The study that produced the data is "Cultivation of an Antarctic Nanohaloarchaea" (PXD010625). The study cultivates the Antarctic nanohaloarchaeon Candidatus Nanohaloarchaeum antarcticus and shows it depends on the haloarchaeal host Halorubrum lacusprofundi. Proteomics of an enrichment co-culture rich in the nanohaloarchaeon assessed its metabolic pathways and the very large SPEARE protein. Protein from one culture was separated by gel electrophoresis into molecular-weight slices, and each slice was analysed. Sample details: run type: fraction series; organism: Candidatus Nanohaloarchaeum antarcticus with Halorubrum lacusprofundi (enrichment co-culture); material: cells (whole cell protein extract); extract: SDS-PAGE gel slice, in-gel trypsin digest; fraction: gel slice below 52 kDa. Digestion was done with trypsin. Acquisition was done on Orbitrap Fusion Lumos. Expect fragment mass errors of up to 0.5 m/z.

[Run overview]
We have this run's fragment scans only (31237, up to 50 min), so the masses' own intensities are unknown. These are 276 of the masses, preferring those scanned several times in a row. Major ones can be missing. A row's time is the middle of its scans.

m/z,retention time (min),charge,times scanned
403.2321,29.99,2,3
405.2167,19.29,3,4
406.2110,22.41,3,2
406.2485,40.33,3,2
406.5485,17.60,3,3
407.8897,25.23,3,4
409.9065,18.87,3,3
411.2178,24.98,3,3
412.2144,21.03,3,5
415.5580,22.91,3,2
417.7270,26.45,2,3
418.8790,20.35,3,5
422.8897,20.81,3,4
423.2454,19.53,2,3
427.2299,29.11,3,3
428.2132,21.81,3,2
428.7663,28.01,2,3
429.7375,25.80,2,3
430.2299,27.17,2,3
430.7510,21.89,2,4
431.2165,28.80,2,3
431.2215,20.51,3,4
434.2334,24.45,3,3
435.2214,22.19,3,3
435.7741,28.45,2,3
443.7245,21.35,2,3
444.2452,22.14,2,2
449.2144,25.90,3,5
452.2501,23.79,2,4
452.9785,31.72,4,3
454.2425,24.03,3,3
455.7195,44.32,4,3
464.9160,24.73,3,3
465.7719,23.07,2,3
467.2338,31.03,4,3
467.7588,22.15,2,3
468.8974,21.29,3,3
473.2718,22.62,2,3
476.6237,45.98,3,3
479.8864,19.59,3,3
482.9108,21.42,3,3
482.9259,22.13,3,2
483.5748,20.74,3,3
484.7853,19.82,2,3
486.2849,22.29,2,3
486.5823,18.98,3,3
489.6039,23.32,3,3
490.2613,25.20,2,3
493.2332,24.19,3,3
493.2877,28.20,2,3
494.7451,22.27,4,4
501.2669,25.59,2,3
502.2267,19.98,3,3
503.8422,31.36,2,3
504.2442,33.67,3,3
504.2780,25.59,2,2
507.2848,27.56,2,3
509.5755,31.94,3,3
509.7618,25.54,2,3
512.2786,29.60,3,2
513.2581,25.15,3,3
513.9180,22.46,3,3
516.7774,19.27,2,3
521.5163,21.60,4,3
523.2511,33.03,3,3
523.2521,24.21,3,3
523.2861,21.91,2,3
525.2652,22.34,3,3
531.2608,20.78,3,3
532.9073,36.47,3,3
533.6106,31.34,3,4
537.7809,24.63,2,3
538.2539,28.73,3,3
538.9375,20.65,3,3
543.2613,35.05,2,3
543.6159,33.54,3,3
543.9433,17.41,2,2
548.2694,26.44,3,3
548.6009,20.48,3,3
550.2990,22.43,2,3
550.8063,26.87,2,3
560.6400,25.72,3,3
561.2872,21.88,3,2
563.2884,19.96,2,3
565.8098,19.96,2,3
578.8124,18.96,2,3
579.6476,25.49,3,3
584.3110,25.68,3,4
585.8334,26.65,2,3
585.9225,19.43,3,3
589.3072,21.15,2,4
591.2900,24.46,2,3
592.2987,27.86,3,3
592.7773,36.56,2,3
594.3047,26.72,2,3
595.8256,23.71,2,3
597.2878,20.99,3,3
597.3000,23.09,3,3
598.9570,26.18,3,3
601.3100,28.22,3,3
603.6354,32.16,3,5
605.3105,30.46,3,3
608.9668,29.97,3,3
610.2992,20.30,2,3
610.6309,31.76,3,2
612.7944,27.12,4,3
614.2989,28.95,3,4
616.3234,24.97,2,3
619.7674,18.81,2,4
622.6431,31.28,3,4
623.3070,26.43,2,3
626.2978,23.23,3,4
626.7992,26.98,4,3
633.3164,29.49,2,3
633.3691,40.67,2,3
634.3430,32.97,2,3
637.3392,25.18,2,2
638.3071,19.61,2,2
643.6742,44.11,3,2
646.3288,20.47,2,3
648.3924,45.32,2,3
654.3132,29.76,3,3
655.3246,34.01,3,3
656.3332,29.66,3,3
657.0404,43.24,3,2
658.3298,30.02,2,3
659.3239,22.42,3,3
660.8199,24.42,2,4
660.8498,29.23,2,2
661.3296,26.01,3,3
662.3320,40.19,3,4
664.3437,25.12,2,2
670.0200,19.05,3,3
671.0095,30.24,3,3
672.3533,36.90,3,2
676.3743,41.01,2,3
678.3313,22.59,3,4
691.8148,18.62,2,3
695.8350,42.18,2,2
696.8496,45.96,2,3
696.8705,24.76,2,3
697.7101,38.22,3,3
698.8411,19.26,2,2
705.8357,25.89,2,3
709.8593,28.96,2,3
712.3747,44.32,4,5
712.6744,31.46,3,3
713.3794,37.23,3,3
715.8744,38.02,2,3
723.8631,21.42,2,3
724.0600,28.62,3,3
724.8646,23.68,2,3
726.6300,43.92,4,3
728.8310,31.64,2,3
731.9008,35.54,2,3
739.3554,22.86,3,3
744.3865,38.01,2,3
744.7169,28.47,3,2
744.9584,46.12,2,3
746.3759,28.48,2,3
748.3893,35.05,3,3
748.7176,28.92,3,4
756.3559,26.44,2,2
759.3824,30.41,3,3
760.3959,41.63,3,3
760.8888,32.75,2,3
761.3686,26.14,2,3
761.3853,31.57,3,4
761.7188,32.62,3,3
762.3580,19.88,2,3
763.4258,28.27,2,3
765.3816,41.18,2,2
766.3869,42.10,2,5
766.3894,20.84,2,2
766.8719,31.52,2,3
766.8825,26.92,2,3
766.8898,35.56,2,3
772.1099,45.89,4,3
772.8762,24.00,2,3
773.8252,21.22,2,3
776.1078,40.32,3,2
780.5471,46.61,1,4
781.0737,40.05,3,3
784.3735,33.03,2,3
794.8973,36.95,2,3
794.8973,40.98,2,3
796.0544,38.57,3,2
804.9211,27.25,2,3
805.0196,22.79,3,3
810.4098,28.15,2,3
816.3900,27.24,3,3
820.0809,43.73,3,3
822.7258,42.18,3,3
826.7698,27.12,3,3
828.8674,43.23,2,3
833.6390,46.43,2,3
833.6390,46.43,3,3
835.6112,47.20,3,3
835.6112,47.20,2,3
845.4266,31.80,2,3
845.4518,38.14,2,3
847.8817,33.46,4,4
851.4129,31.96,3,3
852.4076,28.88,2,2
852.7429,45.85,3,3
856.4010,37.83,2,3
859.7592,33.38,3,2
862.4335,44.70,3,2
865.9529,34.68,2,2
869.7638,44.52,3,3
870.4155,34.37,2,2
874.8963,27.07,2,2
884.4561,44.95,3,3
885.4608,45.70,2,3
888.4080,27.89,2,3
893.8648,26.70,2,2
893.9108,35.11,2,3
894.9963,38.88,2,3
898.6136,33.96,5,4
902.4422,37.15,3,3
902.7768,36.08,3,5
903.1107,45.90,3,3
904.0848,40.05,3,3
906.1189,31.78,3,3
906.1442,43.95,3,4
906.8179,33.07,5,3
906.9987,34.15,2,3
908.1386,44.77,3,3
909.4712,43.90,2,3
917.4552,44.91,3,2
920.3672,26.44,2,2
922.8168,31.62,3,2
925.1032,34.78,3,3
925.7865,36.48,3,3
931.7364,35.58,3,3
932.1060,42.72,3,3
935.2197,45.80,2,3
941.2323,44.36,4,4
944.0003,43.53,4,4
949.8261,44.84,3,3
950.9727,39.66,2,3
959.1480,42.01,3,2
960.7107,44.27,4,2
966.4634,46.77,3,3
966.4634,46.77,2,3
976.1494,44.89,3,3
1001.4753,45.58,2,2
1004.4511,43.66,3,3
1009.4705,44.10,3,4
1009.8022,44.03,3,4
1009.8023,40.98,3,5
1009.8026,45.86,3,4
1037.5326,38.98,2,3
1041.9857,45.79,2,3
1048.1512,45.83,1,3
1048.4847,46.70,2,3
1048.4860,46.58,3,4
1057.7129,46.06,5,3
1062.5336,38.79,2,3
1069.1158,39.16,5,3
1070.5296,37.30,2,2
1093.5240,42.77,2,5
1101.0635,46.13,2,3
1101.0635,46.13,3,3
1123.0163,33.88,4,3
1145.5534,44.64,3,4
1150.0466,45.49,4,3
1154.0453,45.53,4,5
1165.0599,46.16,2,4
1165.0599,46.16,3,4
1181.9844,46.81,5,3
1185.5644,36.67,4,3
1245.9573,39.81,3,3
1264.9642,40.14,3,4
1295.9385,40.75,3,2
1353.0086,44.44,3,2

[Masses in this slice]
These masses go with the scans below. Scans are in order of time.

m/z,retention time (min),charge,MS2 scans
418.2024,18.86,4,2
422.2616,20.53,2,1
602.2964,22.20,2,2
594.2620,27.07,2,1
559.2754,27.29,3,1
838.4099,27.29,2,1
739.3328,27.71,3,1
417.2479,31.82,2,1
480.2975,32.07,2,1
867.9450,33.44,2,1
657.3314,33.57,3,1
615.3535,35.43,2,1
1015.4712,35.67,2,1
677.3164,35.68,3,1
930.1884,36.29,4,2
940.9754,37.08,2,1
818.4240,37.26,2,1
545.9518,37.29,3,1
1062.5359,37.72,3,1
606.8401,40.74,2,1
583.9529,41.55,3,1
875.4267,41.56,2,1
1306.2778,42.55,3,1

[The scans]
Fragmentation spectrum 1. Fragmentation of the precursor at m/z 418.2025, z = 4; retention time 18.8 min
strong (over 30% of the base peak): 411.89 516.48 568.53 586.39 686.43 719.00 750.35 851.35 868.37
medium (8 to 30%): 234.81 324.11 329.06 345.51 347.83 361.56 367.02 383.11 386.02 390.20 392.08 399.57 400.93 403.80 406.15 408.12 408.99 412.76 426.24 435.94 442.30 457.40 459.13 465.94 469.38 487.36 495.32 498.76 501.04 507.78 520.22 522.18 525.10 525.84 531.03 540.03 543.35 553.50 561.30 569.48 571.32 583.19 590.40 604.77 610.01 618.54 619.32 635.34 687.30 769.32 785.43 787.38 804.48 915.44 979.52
Peak labels: none made
Peptide call: no confident match

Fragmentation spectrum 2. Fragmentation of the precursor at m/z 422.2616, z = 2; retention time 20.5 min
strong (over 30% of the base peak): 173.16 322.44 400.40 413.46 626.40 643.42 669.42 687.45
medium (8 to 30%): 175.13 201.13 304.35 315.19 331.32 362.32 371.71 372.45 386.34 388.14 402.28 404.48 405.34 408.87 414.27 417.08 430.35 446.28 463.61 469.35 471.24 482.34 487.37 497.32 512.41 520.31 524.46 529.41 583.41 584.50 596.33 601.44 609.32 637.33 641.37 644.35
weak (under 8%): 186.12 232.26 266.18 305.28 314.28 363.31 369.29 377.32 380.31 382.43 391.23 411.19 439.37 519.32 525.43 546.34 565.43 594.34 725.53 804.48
Peak labels: 175.13 y1 +R, 331.32 y2 +R, 430.35 y3 +V, 529.41 y4 +V, 643.42 y5 +N, 322.44 y5(2+), 371.71 y6(2+) +V, 201.13 b2 +TV, 315.19 b3 +N, 669.42 b6 +VVR, 314.28 y2-NH3, 626.40 y5-NH3, 725.53 y6-NH3, 173.16 a2, 641.37 a6, 413.46 prec-H2O(2+), 644.35 y5 M+1
Peptide call: TVNVVRR
ID confidence: 0.90

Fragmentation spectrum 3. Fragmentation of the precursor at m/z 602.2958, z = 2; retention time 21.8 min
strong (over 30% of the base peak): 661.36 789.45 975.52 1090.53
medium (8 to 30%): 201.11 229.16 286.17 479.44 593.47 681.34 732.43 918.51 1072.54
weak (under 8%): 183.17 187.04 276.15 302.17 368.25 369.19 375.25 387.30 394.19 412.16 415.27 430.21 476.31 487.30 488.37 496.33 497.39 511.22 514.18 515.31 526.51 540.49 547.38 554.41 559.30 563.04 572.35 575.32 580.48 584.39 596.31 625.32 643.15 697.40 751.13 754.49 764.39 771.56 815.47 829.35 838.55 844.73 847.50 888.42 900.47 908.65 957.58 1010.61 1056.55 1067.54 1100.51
Peak labels: 276.15 y2 +EK, 375.25 y3 +V, 476.31 y4 +T, 547.38 y5 +A, 661.36 y7 +GG, 732.43 y8 +A, 789.45 y9 +G, 918.51 y10 +E, 975.52 y11 +G, 1090.53 y12 +D, 229.16 b2 +LD, 286.17 b3 +G, 415.27 b4 +E, 829.35 b10, 957.58 y11-H2O, 479.44 y11-H2O(2+), 1072.54 y12-H2O, 201.11 a2, 387.30 a4, 515.31 a6, 572.35 a7, 593.47 prec-H2O(2+)
Peptide call: LDGEGAGGATVEK
ID confidence: 0.99

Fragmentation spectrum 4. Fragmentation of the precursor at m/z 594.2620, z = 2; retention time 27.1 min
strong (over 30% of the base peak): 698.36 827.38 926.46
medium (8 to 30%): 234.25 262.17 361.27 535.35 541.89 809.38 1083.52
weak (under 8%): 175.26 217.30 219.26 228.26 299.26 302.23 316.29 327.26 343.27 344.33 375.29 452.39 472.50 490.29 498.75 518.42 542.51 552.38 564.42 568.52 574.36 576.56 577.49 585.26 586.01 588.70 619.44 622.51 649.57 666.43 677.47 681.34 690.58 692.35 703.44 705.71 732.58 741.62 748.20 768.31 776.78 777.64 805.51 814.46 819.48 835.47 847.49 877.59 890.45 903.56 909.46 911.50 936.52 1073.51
Peak labels: 175.26 y1 +R, 375.29 y3 +AE, 535.35 y4 +C(cam), 698.36 y5 +Y, 827.38 y6 +E, 926.46 y7 +V, 1073.51 y8 +F, 262.17 b2 +NF, 361.27 b3 +V, 490.29 b4 +E, 681.34 y5-NH3, 809.38 y6-H2O, 909.46 y7-NH3, 343.27 b3-H2O, 344.33 b3-NH3, 234.25 a2
Peptide call: NFVEYC(cam)AER
ID confidence: 0.99

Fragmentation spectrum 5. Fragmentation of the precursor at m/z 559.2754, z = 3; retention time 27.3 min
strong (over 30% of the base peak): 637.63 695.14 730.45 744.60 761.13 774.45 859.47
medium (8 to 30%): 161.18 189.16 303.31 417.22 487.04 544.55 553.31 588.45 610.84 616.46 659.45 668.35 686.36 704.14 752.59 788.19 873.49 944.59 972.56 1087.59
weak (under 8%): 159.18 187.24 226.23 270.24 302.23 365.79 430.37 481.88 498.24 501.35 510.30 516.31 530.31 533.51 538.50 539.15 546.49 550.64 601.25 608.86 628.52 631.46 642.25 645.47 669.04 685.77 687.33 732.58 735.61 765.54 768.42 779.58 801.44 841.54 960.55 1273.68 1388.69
Peak labels: 303.31 y2 +KR, 588.45 y5 +GLD, 659.45 y6 +A, 730.45 y7 +A, 365.79 y7(2+), 859.47 y8 +E, 430.37 y8(2+), 972.56 y9 +I, 487.04 y9(2+), 1087.59 y10 +D, 544.55 y10(2+), 608.86 y11(2+) +E, 1273.68 y12 +G, 637.63 y12(2+), 1388.69 y13 +D, 695.14 y13(2+), 744.60 y14(2+) +V, 788.19 y15(2+) +S, 189.16 b2 +TS, 841.54 y8-H2O, 628.52 y12-H2O(2+), 270.24 b3-H2O, 161.18 a2, 553.31 prec-H2O(3+)
Peptide call: TSVDGEDIEAAGLDKR
ID confidence: 0.99

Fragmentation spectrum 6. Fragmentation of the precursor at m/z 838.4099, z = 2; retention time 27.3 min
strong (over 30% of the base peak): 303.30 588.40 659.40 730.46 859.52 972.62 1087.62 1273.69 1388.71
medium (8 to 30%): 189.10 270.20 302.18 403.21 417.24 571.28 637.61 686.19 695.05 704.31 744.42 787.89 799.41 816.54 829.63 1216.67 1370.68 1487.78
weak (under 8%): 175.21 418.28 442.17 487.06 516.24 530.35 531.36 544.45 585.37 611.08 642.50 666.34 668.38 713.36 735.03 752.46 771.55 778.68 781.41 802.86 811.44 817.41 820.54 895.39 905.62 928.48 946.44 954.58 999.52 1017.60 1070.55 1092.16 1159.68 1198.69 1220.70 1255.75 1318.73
The same neutral mass as scan 5, in a different charge state and at about the same time. Recurring here: that scan's y10, y10(2+), y12, y12(2+), y13, y13(2+), y14(2+) and y15(2+).
Peak labels: 175.21 y1 +R, 303.30 y2 +K, 418.28 y3 +D, 531.36 y4 +L, 588.40 y5 +G, 659.40 y6 +A, 730.46 y7 +A, 859.52 y8 +E, 972.62 y9 +I, 487.06 y9(2+), 1087.62 y10 +D, 544.45 y10(2+), 1216.67 y11 +E, 1273.69 y12 +G, 637.61 y12(2+), 1388.71 y13 +D, 695.05 y13(2+), 1487.78 y14 +V, 744.42 y14(2+), 787.89 y15(2+) +S, 189.10 b2 +TS, 403.21 b4 +VD, 704.31 b7 +GED, 817.41 b8 +I, 946.44 b9 +E, 1017.60 b10 +A, 642.50 y6-NH3, 713.36 y7-NH3, 954.58 y9-H2O, 1198.69 y11-H2O, 1255.75 y12-H2O, 1370.68 y13-H2O, 270.20 b3-H2O, 442.17 b5-H2O, 571.28 b6-H2O, 799.41 b8-H2O, 928.48 b9-H2O, 999.52 b10-H2O, 686.19 b7-H2O or y13-H2O(2+), 829.63 prec-H2O(2+)
Peptide call: TSVDGEDIEAAGLDKR
ID confidence: 0.99

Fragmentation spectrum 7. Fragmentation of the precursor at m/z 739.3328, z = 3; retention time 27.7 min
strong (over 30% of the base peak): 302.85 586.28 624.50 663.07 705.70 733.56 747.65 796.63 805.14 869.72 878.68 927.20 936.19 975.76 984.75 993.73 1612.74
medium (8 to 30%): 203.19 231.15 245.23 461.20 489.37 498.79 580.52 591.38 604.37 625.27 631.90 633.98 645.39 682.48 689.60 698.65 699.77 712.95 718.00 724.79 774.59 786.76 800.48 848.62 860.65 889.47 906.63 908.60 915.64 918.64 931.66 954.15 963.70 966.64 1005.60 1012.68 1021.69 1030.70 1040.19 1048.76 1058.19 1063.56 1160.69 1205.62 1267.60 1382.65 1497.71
Peak labels: 489.37 y4, 245.23 y4(2+), 604.37 y5 +D, 302.85 y5(2+), 633.98 y10(2+), 747.65 y12(2+) +VQ, 498.79 y12(3+), 805.14 y13(2+) +D, 878.68 y14(2+) +F, 936.19 y15(2+) +D, 624.50 y15(3+), 993.73 y16(2+) +D, 1058.19 y17(2+) +E, 705.70 y17(3+), 231.15 b2 +TE, 461.20 b4 +DD, 1497.71 b12, 1612.74 b13 +D, 1021.69 b17(2+), 1012.68 b17-H2O(2+), 203.19 a2, 586.28 y14(3+) or y5-H2O, 733.56 prec-H2O(3+)
Peptide call: TEDDFDVQYVERDDRSAR
ID confidence: 0.99

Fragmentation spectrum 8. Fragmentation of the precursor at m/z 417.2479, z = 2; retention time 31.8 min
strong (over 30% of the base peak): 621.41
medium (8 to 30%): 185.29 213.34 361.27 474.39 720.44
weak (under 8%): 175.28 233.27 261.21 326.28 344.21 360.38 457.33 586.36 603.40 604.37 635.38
Peak labels: 175.28 y1 +R, 361.27 y3 +GE, 474.39 y4 +L, 621.41 y5 +F, 720.44 y6 +V, 213.34 b2 +LV, 360.38 b3 +F, 344.21 y3-NH3, 603.40 y5-H2O, 604.37 y5-NH3, 185.29 a2
Peptide call: LVFLGER
ID confidence: 0.99

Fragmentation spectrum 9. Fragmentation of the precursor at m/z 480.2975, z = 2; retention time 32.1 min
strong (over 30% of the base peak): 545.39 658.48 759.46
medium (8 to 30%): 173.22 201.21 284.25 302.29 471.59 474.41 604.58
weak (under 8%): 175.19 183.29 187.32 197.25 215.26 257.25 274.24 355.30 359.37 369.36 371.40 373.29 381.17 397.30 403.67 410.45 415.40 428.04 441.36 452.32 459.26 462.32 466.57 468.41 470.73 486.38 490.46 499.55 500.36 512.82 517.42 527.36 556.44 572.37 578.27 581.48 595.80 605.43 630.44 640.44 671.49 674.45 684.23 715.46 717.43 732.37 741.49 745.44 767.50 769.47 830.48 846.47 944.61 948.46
Peak labels: 175.19 y1 +R, 373.29 y3 +VV, 474.41 y4 +T, 545.39 y5 +A, 658.48 y6 +L, 759.46 y7 +T, 201.21 b2 +SL, 302.29 b3 +T, 415.40 b4 +L, 486.38 b5 +A, 257.25 y2-NH3, 355.30 y3-H2O, 527.36 y5-H2O, 640.44 y6-H2O, 741.49 y7-H2O, 284.25 b3-H2O, 397.30 b4-H2O, 468.41 b5-H2O, 767.50 b8-H2O, 173.22 a2, 471.59 prec-H2O(2+)
Peptide call: SLTLATVVR
ID confidence: 0.99

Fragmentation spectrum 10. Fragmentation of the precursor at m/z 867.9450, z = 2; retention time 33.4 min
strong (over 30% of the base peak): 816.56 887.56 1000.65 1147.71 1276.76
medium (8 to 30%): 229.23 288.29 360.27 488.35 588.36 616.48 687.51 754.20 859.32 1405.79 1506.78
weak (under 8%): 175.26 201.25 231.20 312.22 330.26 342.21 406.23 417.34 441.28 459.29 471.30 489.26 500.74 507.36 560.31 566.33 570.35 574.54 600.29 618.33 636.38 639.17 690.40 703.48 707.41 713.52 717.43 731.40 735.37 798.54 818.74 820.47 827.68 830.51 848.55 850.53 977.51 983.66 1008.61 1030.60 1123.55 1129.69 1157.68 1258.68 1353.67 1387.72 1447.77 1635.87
Peak labels: 175.26 y1 +R, 288.29 y2 +I, 417.34 y3 +E, 488.35 y4 +A, 616.48 y5 +K, 687.51 y6 +A, 816.56 y7 +E, 887.56 y8 +A, 1000.65 y9 +I, 1147.71 y10 +F, 574.54 y10(2+), 1276.76 y11 +E, 1405.79 y12 +E, 703.48 y12(2+), 1506.78 y13 +T, 754.20 y13(2+), 1635.87 y14 +E, 229.23 b2 +VE, 330.26 b3 +T, 459.29 b4 +E, 588.36 b5 +E, 735.37 b6 +F, 848.55 b7 +I, 1447.77 b13, 471.30 y4-NH3, 798.54 y7-H2O, 983.66 y9-NH3, 1129.69 y10-H2O, 1258.68 y11-H2O, 1387.72 y12-H2O, 312.22 b3-H2O, 441.28 b4-H2O, 570.35 b5-H2O, 717.43 b6-H2O, 830.51 b7-H2O, 1030.60 b9-H2O, 201.25 a2, 560.31 a5, 707.41 a6, 820.47 a7, 859.32 prec-H2O(2+)
Peptide call: VETEEFIAEAKAEIR
ID confidence: 0.99

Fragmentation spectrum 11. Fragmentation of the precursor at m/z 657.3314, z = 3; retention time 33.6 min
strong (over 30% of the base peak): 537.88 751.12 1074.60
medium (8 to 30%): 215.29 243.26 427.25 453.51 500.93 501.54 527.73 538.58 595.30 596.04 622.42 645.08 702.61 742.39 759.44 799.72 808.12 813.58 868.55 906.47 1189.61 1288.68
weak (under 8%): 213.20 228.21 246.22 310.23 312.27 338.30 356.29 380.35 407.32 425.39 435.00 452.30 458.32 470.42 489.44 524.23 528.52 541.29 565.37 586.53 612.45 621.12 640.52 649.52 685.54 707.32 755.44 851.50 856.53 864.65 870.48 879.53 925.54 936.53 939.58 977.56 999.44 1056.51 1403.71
Peak labels: 565.37 y4, 622.42 y5 +G, 759.44 y6 +H, 380.35 y6(2+), 906.47 y7 +F, 977.56 y8 +A, 489.44 y8(2+), 1074.60 y9 +P, 537.88 y9(2+), 1189.61 y10 +D, 595.30 y10(2+), 1288.68 y11 +V, 645.08 y11(2+), 1403.71 y12 +D, 702.61 y12(2+), 751.12 y13(2+) +P, 500.93 y13(3+), 808.12 y14(2+) +N, 864.65 y15(2+) +I, 243.26 b2 +EL, 356.29 b3 +I, 470.42 b4 +N, 338.30 b3-H2O, 215.29 a2, 742.39 y6-NH3 or y13-NH3(2+)
Peptide call: ELINPDVDPAFHGIYNR
ID confidence: 0.99

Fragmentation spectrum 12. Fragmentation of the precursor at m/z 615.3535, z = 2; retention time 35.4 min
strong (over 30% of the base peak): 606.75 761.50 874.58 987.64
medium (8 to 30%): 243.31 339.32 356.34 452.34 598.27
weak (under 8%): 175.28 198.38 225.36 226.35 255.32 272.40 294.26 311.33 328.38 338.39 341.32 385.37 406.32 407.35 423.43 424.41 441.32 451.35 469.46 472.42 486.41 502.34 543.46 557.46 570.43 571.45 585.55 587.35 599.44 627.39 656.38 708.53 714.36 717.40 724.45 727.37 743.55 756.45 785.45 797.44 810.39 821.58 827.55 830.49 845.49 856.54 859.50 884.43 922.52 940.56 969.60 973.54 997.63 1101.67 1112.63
Peak labels: 272.40 y2 +PR, 385.37 y3 +I, 486.41 y4 +T, 557.46 y5 +A, 761.50 y7 +FG, 874.58 y8 +L, 987.64 y9 +L, 1101.67 y10 +N, 243.31 b2 +QN, 356.34 b3 +L, 255.32 y2-NH3, 743.55 y7-H2O, 338.39 b3-H2O, 339.32 b3-NH3, 451.35 b4-H2O, 452.34 b4-NH3, 656.38 b6-NH3, 827.55 b8-H2O, 606.75 prec-H2O(2+)
Peptide call: QNLLFGATIPR
ID confidence: 0.99

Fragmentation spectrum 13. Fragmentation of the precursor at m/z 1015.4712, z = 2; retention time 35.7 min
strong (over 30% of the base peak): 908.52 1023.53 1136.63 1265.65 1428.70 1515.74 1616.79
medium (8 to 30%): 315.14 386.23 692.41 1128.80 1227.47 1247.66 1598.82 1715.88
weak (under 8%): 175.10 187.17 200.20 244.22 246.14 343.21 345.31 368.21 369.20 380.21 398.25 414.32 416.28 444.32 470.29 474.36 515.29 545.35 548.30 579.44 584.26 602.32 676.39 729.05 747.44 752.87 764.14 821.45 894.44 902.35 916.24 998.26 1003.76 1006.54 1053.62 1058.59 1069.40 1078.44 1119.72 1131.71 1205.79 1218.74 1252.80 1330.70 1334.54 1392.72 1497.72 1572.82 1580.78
Peak labels: 175.10 y1 +R, 246.14 y2 +A, 345.31 y3 +V, 474.36 y4 +E, 545.35 y5 +A, 692.41 y6 +F, 821.45 y7 +E, 908.52 y8 +S, 1023.53 y9 +D, 1136.63 y10 +I, 1265.65 y11 +E, 1428.70 y12 +Y, 1515.74 y13 +S, 1616.79 y14 +T, 1715.88 y15 +V, 200.20 b3 +AGA, 315.14 b4 +D, 414.32 b5 +V, 515.29 b6 +T, 602.32 b7 +S, 894.44 b9 +YE, 1247.66 y11-H2O, 1497.72 y13-H2O, 1598.82 y14-H2O, 584.26 b7-H2O, 747.44 b8-H2O, 386.23 a5
Peptide call: AGADVTSYEIDSEFAEVAR
ID confidence: 0.99

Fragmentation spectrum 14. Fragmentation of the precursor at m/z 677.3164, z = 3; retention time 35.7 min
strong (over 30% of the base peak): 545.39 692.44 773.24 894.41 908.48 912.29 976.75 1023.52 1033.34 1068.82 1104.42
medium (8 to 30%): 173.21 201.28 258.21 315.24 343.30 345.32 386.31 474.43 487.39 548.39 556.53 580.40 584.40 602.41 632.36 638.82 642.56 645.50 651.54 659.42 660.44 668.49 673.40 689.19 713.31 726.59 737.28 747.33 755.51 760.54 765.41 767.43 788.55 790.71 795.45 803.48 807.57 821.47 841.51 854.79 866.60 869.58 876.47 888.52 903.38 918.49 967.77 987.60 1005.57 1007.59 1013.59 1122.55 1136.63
The same neutral mass as scan 13, in a different charge state and at about the same time. Shared peaks include that scan's y3, y4, y5, y6, y7, y8, y9 and y10.
Peak labels: 345.32 y3 +VAR, 173.21 y3(2+), 474.43 y4 +E, 545.39 y5 +A, 692.44 y6 +F, 821.47 y7 +E, 908.48 y8 +S, 1023.52 y9 +D, 1136.63 y10 +I, 315.24 b4, 602.41 b7 +VTS, 765.41 b8 +Y, 894.41 b9 +E, 1007.59 b10 +I, 1122.55 b11 +D, 803.48 y7-H2O, 876.47 b9-H2O, 386.31 a5
Peptide call: AGADVTSYEIDSEFAEVAR
ID confidence: 0.99

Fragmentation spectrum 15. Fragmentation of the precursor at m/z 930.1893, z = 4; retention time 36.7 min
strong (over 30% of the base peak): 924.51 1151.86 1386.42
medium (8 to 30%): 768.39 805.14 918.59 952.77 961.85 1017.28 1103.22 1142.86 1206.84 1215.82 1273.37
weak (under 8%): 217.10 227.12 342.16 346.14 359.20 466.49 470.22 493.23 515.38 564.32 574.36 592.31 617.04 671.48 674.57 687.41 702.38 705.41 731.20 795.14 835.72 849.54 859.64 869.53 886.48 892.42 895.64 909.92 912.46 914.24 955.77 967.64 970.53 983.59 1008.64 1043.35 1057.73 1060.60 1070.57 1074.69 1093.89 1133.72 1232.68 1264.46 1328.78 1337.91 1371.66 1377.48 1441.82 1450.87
Peak labels: 359.20 y3 +IAR, 515.38 y4 +R, 1133.72 y10, 1232.68 y11 +V, 617.04 y11(2+), 795.14 y14(2+) +KLD, 859.64 y15(2+) +E, 952.77 y16(2+) +W, 1017.28 y17(2+) +E, 1074.69 y18(2+) +D, 1103.22 y19(2+) +G, 1151.86 y20(2+) +P, 768.39 y20(3+), 1215.82 y21(2+) +Q, 1273.37 y22(2+) +D, 1337.91 y23(2+) +E, 1386.42 y24(2+) +P, 924.51 y24(3+), 1450.87 y25(2+) +E, 217.10 b2 +SE, 346.14 b3 +E, 493.23 b4 +F, 592.31 b5 +V, 705.41 b6 +L, 1142.86 y20-H2O(2+), 1206.84 y21-H2O(2+), 918.59 y24-H2O(3+), 574.36 b5-H2O, 687.41 b6-H2O, 805.14 y21-H2O(3+) or y21-NH3(3+), 961.85 y25-H2O(3+) or y25-NH3(3+)
Peptide call: SEEFVLLEPEDQPGDEWEKLDVSDTEADRIAR
ID confidence: 0.99

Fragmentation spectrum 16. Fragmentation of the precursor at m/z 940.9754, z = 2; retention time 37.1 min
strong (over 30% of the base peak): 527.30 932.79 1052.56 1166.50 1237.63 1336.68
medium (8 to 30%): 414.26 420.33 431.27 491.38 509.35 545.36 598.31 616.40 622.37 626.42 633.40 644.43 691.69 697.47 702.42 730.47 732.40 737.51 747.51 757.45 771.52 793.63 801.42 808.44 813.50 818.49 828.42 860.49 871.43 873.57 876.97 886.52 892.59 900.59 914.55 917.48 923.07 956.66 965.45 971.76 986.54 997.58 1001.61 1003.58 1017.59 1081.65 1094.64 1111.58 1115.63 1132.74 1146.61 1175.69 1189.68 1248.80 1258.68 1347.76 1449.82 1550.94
Peak labels: 420.33 y4, 491.38 y5 +A, 622.37 y6 +M, 737.51 y7 +D, 808.44 y8 +A, 1052.56 y10 +PF, 1166.50 y11 +N, 1237.63 y12 +A, 1336.68 y13 +V, 1449.82 y14 +L, 1550.94 y15 +T, 545.36 b6, 644.43 b7 +V, 414.26 b5-H2O, 626.42 b7-H2O, 697.47 b8-H2O, 616.40 a7
Peptide call: TGTATLVANPFADMAVSSK
ID confidence: 0.99

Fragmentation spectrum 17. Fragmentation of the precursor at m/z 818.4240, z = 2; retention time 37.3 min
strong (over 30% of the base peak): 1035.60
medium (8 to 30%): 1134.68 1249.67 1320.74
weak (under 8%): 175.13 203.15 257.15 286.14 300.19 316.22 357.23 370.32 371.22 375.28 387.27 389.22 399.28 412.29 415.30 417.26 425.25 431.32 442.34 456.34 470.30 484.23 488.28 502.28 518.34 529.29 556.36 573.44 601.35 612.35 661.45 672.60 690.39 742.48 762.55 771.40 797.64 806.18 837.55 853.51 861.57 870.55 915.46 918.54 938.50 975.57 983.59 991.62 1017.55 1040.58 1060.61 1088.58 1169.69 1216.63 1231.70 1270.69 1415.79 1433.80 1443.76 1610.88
Peak labels: 375.28 y3 +TVR, 690.39 y6 +SID, 837.55 y7 +F, 938.50 y8 +T, 1035.60 y9 +P, 518.34 y9(2+), 1134.68 y10 +V, 1249.67 y11 +D, 1320.74 y12 +A, 203.15 b2 +AM, 316.22 b3 +I, 502.28 b5 +AD, 357.23 y3-H2O, 1017.55 y9-H2O
Peptide call: AMIADVPTFSIDTVR
ID confidence: 0.99

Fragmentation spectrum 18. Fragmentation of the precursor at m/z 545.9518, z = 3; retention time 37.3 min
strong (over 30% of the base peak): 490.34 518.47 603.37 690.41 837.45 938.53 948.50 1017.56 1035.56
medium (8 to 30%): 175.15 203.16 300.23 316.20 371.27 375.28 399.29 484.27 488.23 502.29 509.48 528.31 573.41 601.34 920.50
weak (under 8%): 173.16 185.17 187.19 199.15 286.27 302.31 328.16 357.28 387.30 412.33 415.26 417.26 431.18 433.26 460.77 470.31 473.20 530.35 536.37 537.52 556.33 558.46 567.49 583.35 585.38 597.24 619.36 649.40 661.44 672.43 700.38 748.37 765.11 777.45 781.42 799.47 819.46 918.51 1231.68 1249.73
The same neutral mass as scan 17, in a different charge state and at about the same time. Shared peaks include that scan's b5, y3, y6, y7, y8, y9, y9(2+) and y11.
Peak labels: 175.15 y1 +R, 375.28 y3 +TV, 490.34 y4 +D, 603.37 y5 +I, 302.31 y5(2+), 690.41 y6 +S, 837.45 y7 +F, 938.53 y8 +T, 1035.56 y9 +P, 518.47 y9(2+), 1249.73 y11 +DV, 203.16 b2 +AM, 316.20 b3 +I, 387.30 b4 +A, 502.29 b5 +D, 601.34 b6 +V, 799.47 b8 +PT, 357.28 y3-H2O, 585.38 y5-H2O, 672.43 y6-H2O, 819.46 y7-H2O, 920.50 y8-H2O, 460.77 y8-H2O(2+), 509.48 y9-H2O(2+), 1231.68 y11-H2O, 185.17 b2-H2O, 484.27 b5-H2O, 583.35 b6-H2O, 781.42 b8-H2O
Peptide call: AMIADVPTFSIDTVR
ID confidence: 0.99

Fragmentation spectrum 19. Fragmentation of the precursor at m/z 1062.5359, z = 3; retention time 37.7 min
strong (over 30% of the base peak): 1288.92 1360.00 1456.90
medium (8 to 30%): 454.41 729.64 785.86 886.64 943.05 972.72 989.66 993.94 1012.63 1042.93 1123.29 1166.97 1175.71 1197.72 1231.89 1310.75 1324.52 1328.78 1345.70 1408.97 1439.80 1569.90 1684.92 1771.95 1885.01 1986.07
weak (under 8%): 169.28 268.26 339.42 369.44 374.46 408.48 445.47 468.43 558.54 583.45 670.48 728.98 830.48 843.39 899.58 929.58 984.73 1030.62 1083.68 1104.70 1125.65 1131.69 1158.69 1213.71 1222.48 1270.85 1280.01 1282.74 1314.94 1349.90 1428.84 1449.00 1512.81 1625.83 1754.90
Peak labels: 374.46 y3 +NLK, 445.47 y4 +A, 558.54 y5 +I, 989.66 y8 +RC(cam)D, 1104.70 y9 +D, 1175.71 y10 +A, 1456.90 y13 +PAI, 728.98 y13(2+), 1569.90 y14 +I, 785.86 y14(2+), 1684.92 y15 +D, 1771.95 y16 +S, 886.64 y16(2+), 1885.01 y17 +L, 943.05 y17(2+), 1986.07 y18 +T, 993.94 y18(2+), 1042.93 y19(2+) +V, 1123.29 y20(2+) +C(cam), 1166.97 y21(2+) +S, 1288.92 y23(2+) +DE, 1324.52 y24(2+) +A, 1360.00 y25(2+) +A, 1408.97 y26(2+) +V, 369.44 b4, 468.43 b5 +V, 1314.94 b25(2+), 1158.69 y10-NH3, 1270.85 y11-H2O, 1439.80 y13-NH3, 1754.90 y16-NH3, 984.73 y18-H2O(2+), 1449.00 y27-H2O(2+), 1083.68 b11-H2O
Peptide call: SALPVAADESC(cam)VTLSDIPAIADRC(cam)DIANLK
ID confidence: 0.99

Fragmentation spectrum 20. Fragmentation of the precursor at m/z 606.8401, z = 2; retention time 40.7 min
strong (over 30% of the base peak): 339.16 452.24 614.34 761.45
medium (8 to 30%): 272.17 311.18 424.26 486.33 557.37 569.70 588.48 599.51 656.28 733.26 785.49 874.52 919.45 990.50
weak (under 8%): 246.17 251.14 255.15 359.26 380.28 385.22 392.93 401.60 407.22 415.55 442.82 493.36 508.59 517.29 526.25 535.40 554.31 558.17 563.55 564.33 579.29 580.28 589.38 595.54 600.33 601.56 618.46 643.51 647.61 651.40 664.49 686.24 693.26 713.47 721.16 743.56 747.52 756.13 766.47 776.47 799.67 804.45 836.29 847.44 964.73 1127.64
Relative to scan 12, this peptide measures about 17.03 Da lighter. The peaks in common include that scan's y2, y3, y4, y5, y7 and y8. Shifted by that mass: that scan's b3 to 339.16.
Peak labels: 272.17 y2 +PR, 385.22 y3 +I, 486.33 y4 +T, 557.37 y5 +A, 614.34 y6 +G, 761.45 y7 +F, 874.52 y8 +L, 339.16 b3 +(pyro)-QNL, 452.24 b4 +L, 599.51 b5 +F, 656.28 b6 +G, 255.15 y2-NH3, 311.18 a3, 424.26 a4, 600.33 b5 M+1
Peptide call: (pyro)-QNLLFGATIPR
ID confidence: 0.99

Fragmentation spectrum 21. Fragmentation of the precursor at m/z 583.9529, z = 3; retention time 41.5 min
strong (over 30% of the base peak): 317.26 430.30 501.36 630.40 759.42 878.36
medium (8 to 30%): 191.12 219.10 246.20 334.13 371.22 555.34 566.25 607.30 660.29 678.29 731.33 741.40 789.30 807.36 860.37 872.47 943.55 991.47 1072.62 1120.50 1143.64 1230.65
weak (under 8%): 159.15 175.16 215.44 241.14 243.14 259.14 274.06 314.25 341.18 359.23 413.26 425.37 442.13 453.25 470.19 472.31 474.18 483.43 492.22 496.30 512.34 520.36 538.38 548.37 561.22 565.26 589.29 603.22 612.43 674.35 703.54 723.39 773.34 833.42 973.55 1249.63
Peak labels: 175.16 y1 +R, 246.20 y2 +A, 317.26 y3 +A, 430.30 y4 +L, 501.36 y5 +A, 630.40 y6 +E, 759.42 y7 +E, 872.47 y8 +L, 943.55 y9 +A, 472.31 y9(2+), 1072.62 y10 +E, 1143.64 y11 +A, 1230.65 y12 +S, 219.10 b2 +AF, 334.13 b3 +D, 520.36 b4 +W, 607.30 b5 +S, 678.29 b6 +A, 807.36 b7 +E, 878.36 b8 +A, 991.47 b9 +L, 496.30 b9(2+), 1120.50 b10 +E, 1249.63 b11 +E, 413.26 y4-NH3, 612.43 y6-H2O, 741.40 y7-H2O, 589.29 b5-H2O, 660.29 b6-H2O, 789.30 b7-H2O, 860.37 b8-H2O, 973.55 b9-H2O, 191.12 a2, 492.22 a4, 159.15 imm. W
Peptide call: AFDWSAEALEEALAAR
ID confidence: 0.99

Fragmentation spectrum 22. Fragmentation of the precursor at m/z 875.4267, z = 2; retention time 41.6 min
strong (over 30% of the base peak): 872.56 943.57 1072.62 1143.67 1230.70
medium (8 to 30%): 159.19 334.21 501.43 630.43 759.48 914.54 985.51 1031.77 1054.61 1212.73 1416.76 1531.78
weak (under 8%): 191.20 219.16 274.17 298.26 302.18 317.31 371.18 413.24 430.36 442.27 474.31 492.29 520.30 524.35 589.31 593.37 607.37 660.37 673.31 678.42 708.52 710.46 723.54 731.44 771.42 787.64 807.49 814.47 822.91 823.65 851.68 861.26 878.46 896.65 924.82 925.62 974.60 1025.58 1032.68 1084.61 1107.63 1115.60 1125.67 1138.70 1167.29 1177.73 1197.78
Same neutral mass as scan 21, in a different charge state and at about the same time. The peaks in common include that scan's y5, y6, y7, y8, y9, y10, y11 and y12.
Peak labels: 317.31 y3 +AAR, 430.36 y4 +L, 501.43 y5 +A, 630.43 y6 +E, 759.48 y7 +E, 872.56 y8 +L, 943.57 y9 +A, 1072.62 y10 +E, 1143.67 y11 +A, 1230.70 y12 +S, 1416.76 y13 +W, 1531.78 y14 +D, 219.16 b2 +AF, 334.21 b3 +D, 520.30 b4 +W, 607.37 b5 +S, 678.42 b6 +A, 807.49 b7 +E, 878.46 b8 +A, 413.24 y4-NH3, 925.62 y9-H2O, 1054.61 y10-H2O, 1125.67 y11-H2O, 1212.73 y12-H2O, 589.31 b5-H2O, 660.37 b6-H2O, 191.20 a2, 492.29 a4, 159.19 imm. W
Peptide call: AFDWSAEALEEALAAR
ID confidence: 0.99

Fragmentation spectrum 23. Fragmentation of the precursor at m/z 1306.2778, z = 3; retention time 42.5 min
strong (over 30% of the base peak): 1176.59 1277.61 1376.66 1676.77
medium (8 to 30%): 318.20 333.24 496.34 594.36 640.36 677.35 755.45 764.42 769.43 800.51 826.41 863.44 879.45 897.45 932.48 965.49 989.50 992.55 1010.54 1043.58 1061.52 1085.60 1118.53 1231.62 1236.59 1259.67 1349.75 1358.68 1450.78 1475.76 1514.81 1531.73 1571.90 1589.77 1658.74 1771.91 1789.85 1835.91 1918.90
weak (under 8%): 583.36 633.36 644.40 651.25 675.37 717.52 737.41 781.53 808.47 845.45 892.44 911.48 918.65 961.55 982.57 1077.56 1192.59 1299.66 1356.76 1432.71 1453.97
Peak labels: 333.24 y3 +SVK, 496.34 y4 +Y, 583.36 y5 +S, 640.36 y6 +G, 769.43 y7 +E, 932.48 y8 +Y, 1061.52 y9 +E, 1176.59 y10 +D, 1277.61 y11 +T, 1376.66 y12 +V, 1475.76 y13 +V, 1589.77 y14 +N, 1676.77 y15 +S, 1789.85 y16 +L, 1918.90 y17 +E, 318.20 b3 +FVA, 594.36 b5 +FE, 897.45 b8 +TSD, 1010.54 b9 +L, 1236.59 b11 +PE, 1349.75 b12 +L, 675.37 b12(2+), 1450.78 b13 +T, 918.65 b17(2+), 1043.58 y9-H2O, 1259.67 y11-H2O, 1358.68 y12-H2O, 1771.91 y16-H2O, 677.35 b6-H2O, 764.42 b7-H2O, 879.45 b8-H2O, 992.55 b9-H2O, 1432.71 b13-H2O, 982.57 a9, 1658.74 y15-H2O or b30-H2O(2+), 1835.91 b17 or y33(2+)
Peptide call: FVAFETSDLPELTEGQAYELSNVVTDEYEGSYSVK
ID confidence: 0.99

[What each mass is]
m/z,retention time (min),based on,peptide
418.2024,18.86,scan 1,unknown
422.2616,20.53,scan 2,TVNVVRR
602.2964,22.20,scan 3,LDGEGAGGATVEK
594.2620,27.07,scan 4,NFVEYC(cam)AER
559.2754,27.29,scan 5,TSVDGEDIEAAGLDKR
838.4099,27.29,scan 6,TSVDGEDIEAAGLDKR
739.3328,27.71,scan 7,TEDDFDVQYVERDDRSAR
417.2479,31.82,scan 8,LVFLGER
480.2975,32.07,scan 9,SLTLATVVR
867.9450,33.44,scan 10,VETEEFIAEAKAEIR
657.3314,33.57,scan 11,ELINPDVDPAFHGIYNR
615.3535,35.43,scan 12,QNLLFGATIPR
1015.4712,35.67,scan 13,AGADVTSYEIDSEFAEVAR
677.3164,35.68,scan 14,AGADVTSYEIDSEFAEVAR
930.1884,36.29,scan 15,SEEFVLLEPEDQPGDEWEKLDVSDTEADRIAR
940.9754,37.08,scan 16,TGTATLVANPFADMAVSSK
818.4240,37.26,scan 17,AMIADVPTFSIDTVR
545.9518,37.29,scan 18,AMIADVPTFSIDTVR
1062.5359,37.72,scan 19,SALPVAADESC(cam)VTLSDIPAIADRC(cam)DIANLK
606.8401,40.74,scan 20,(pyro)-QNLLFGATIPR
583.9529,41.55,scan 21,AFDWSAEALEEALAAR
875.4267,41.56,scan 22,AFDWSAEALEEALAAR
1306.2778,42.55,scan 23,FVAFETSDLPELTEGQAYELSNVVTDEYEGSYSVK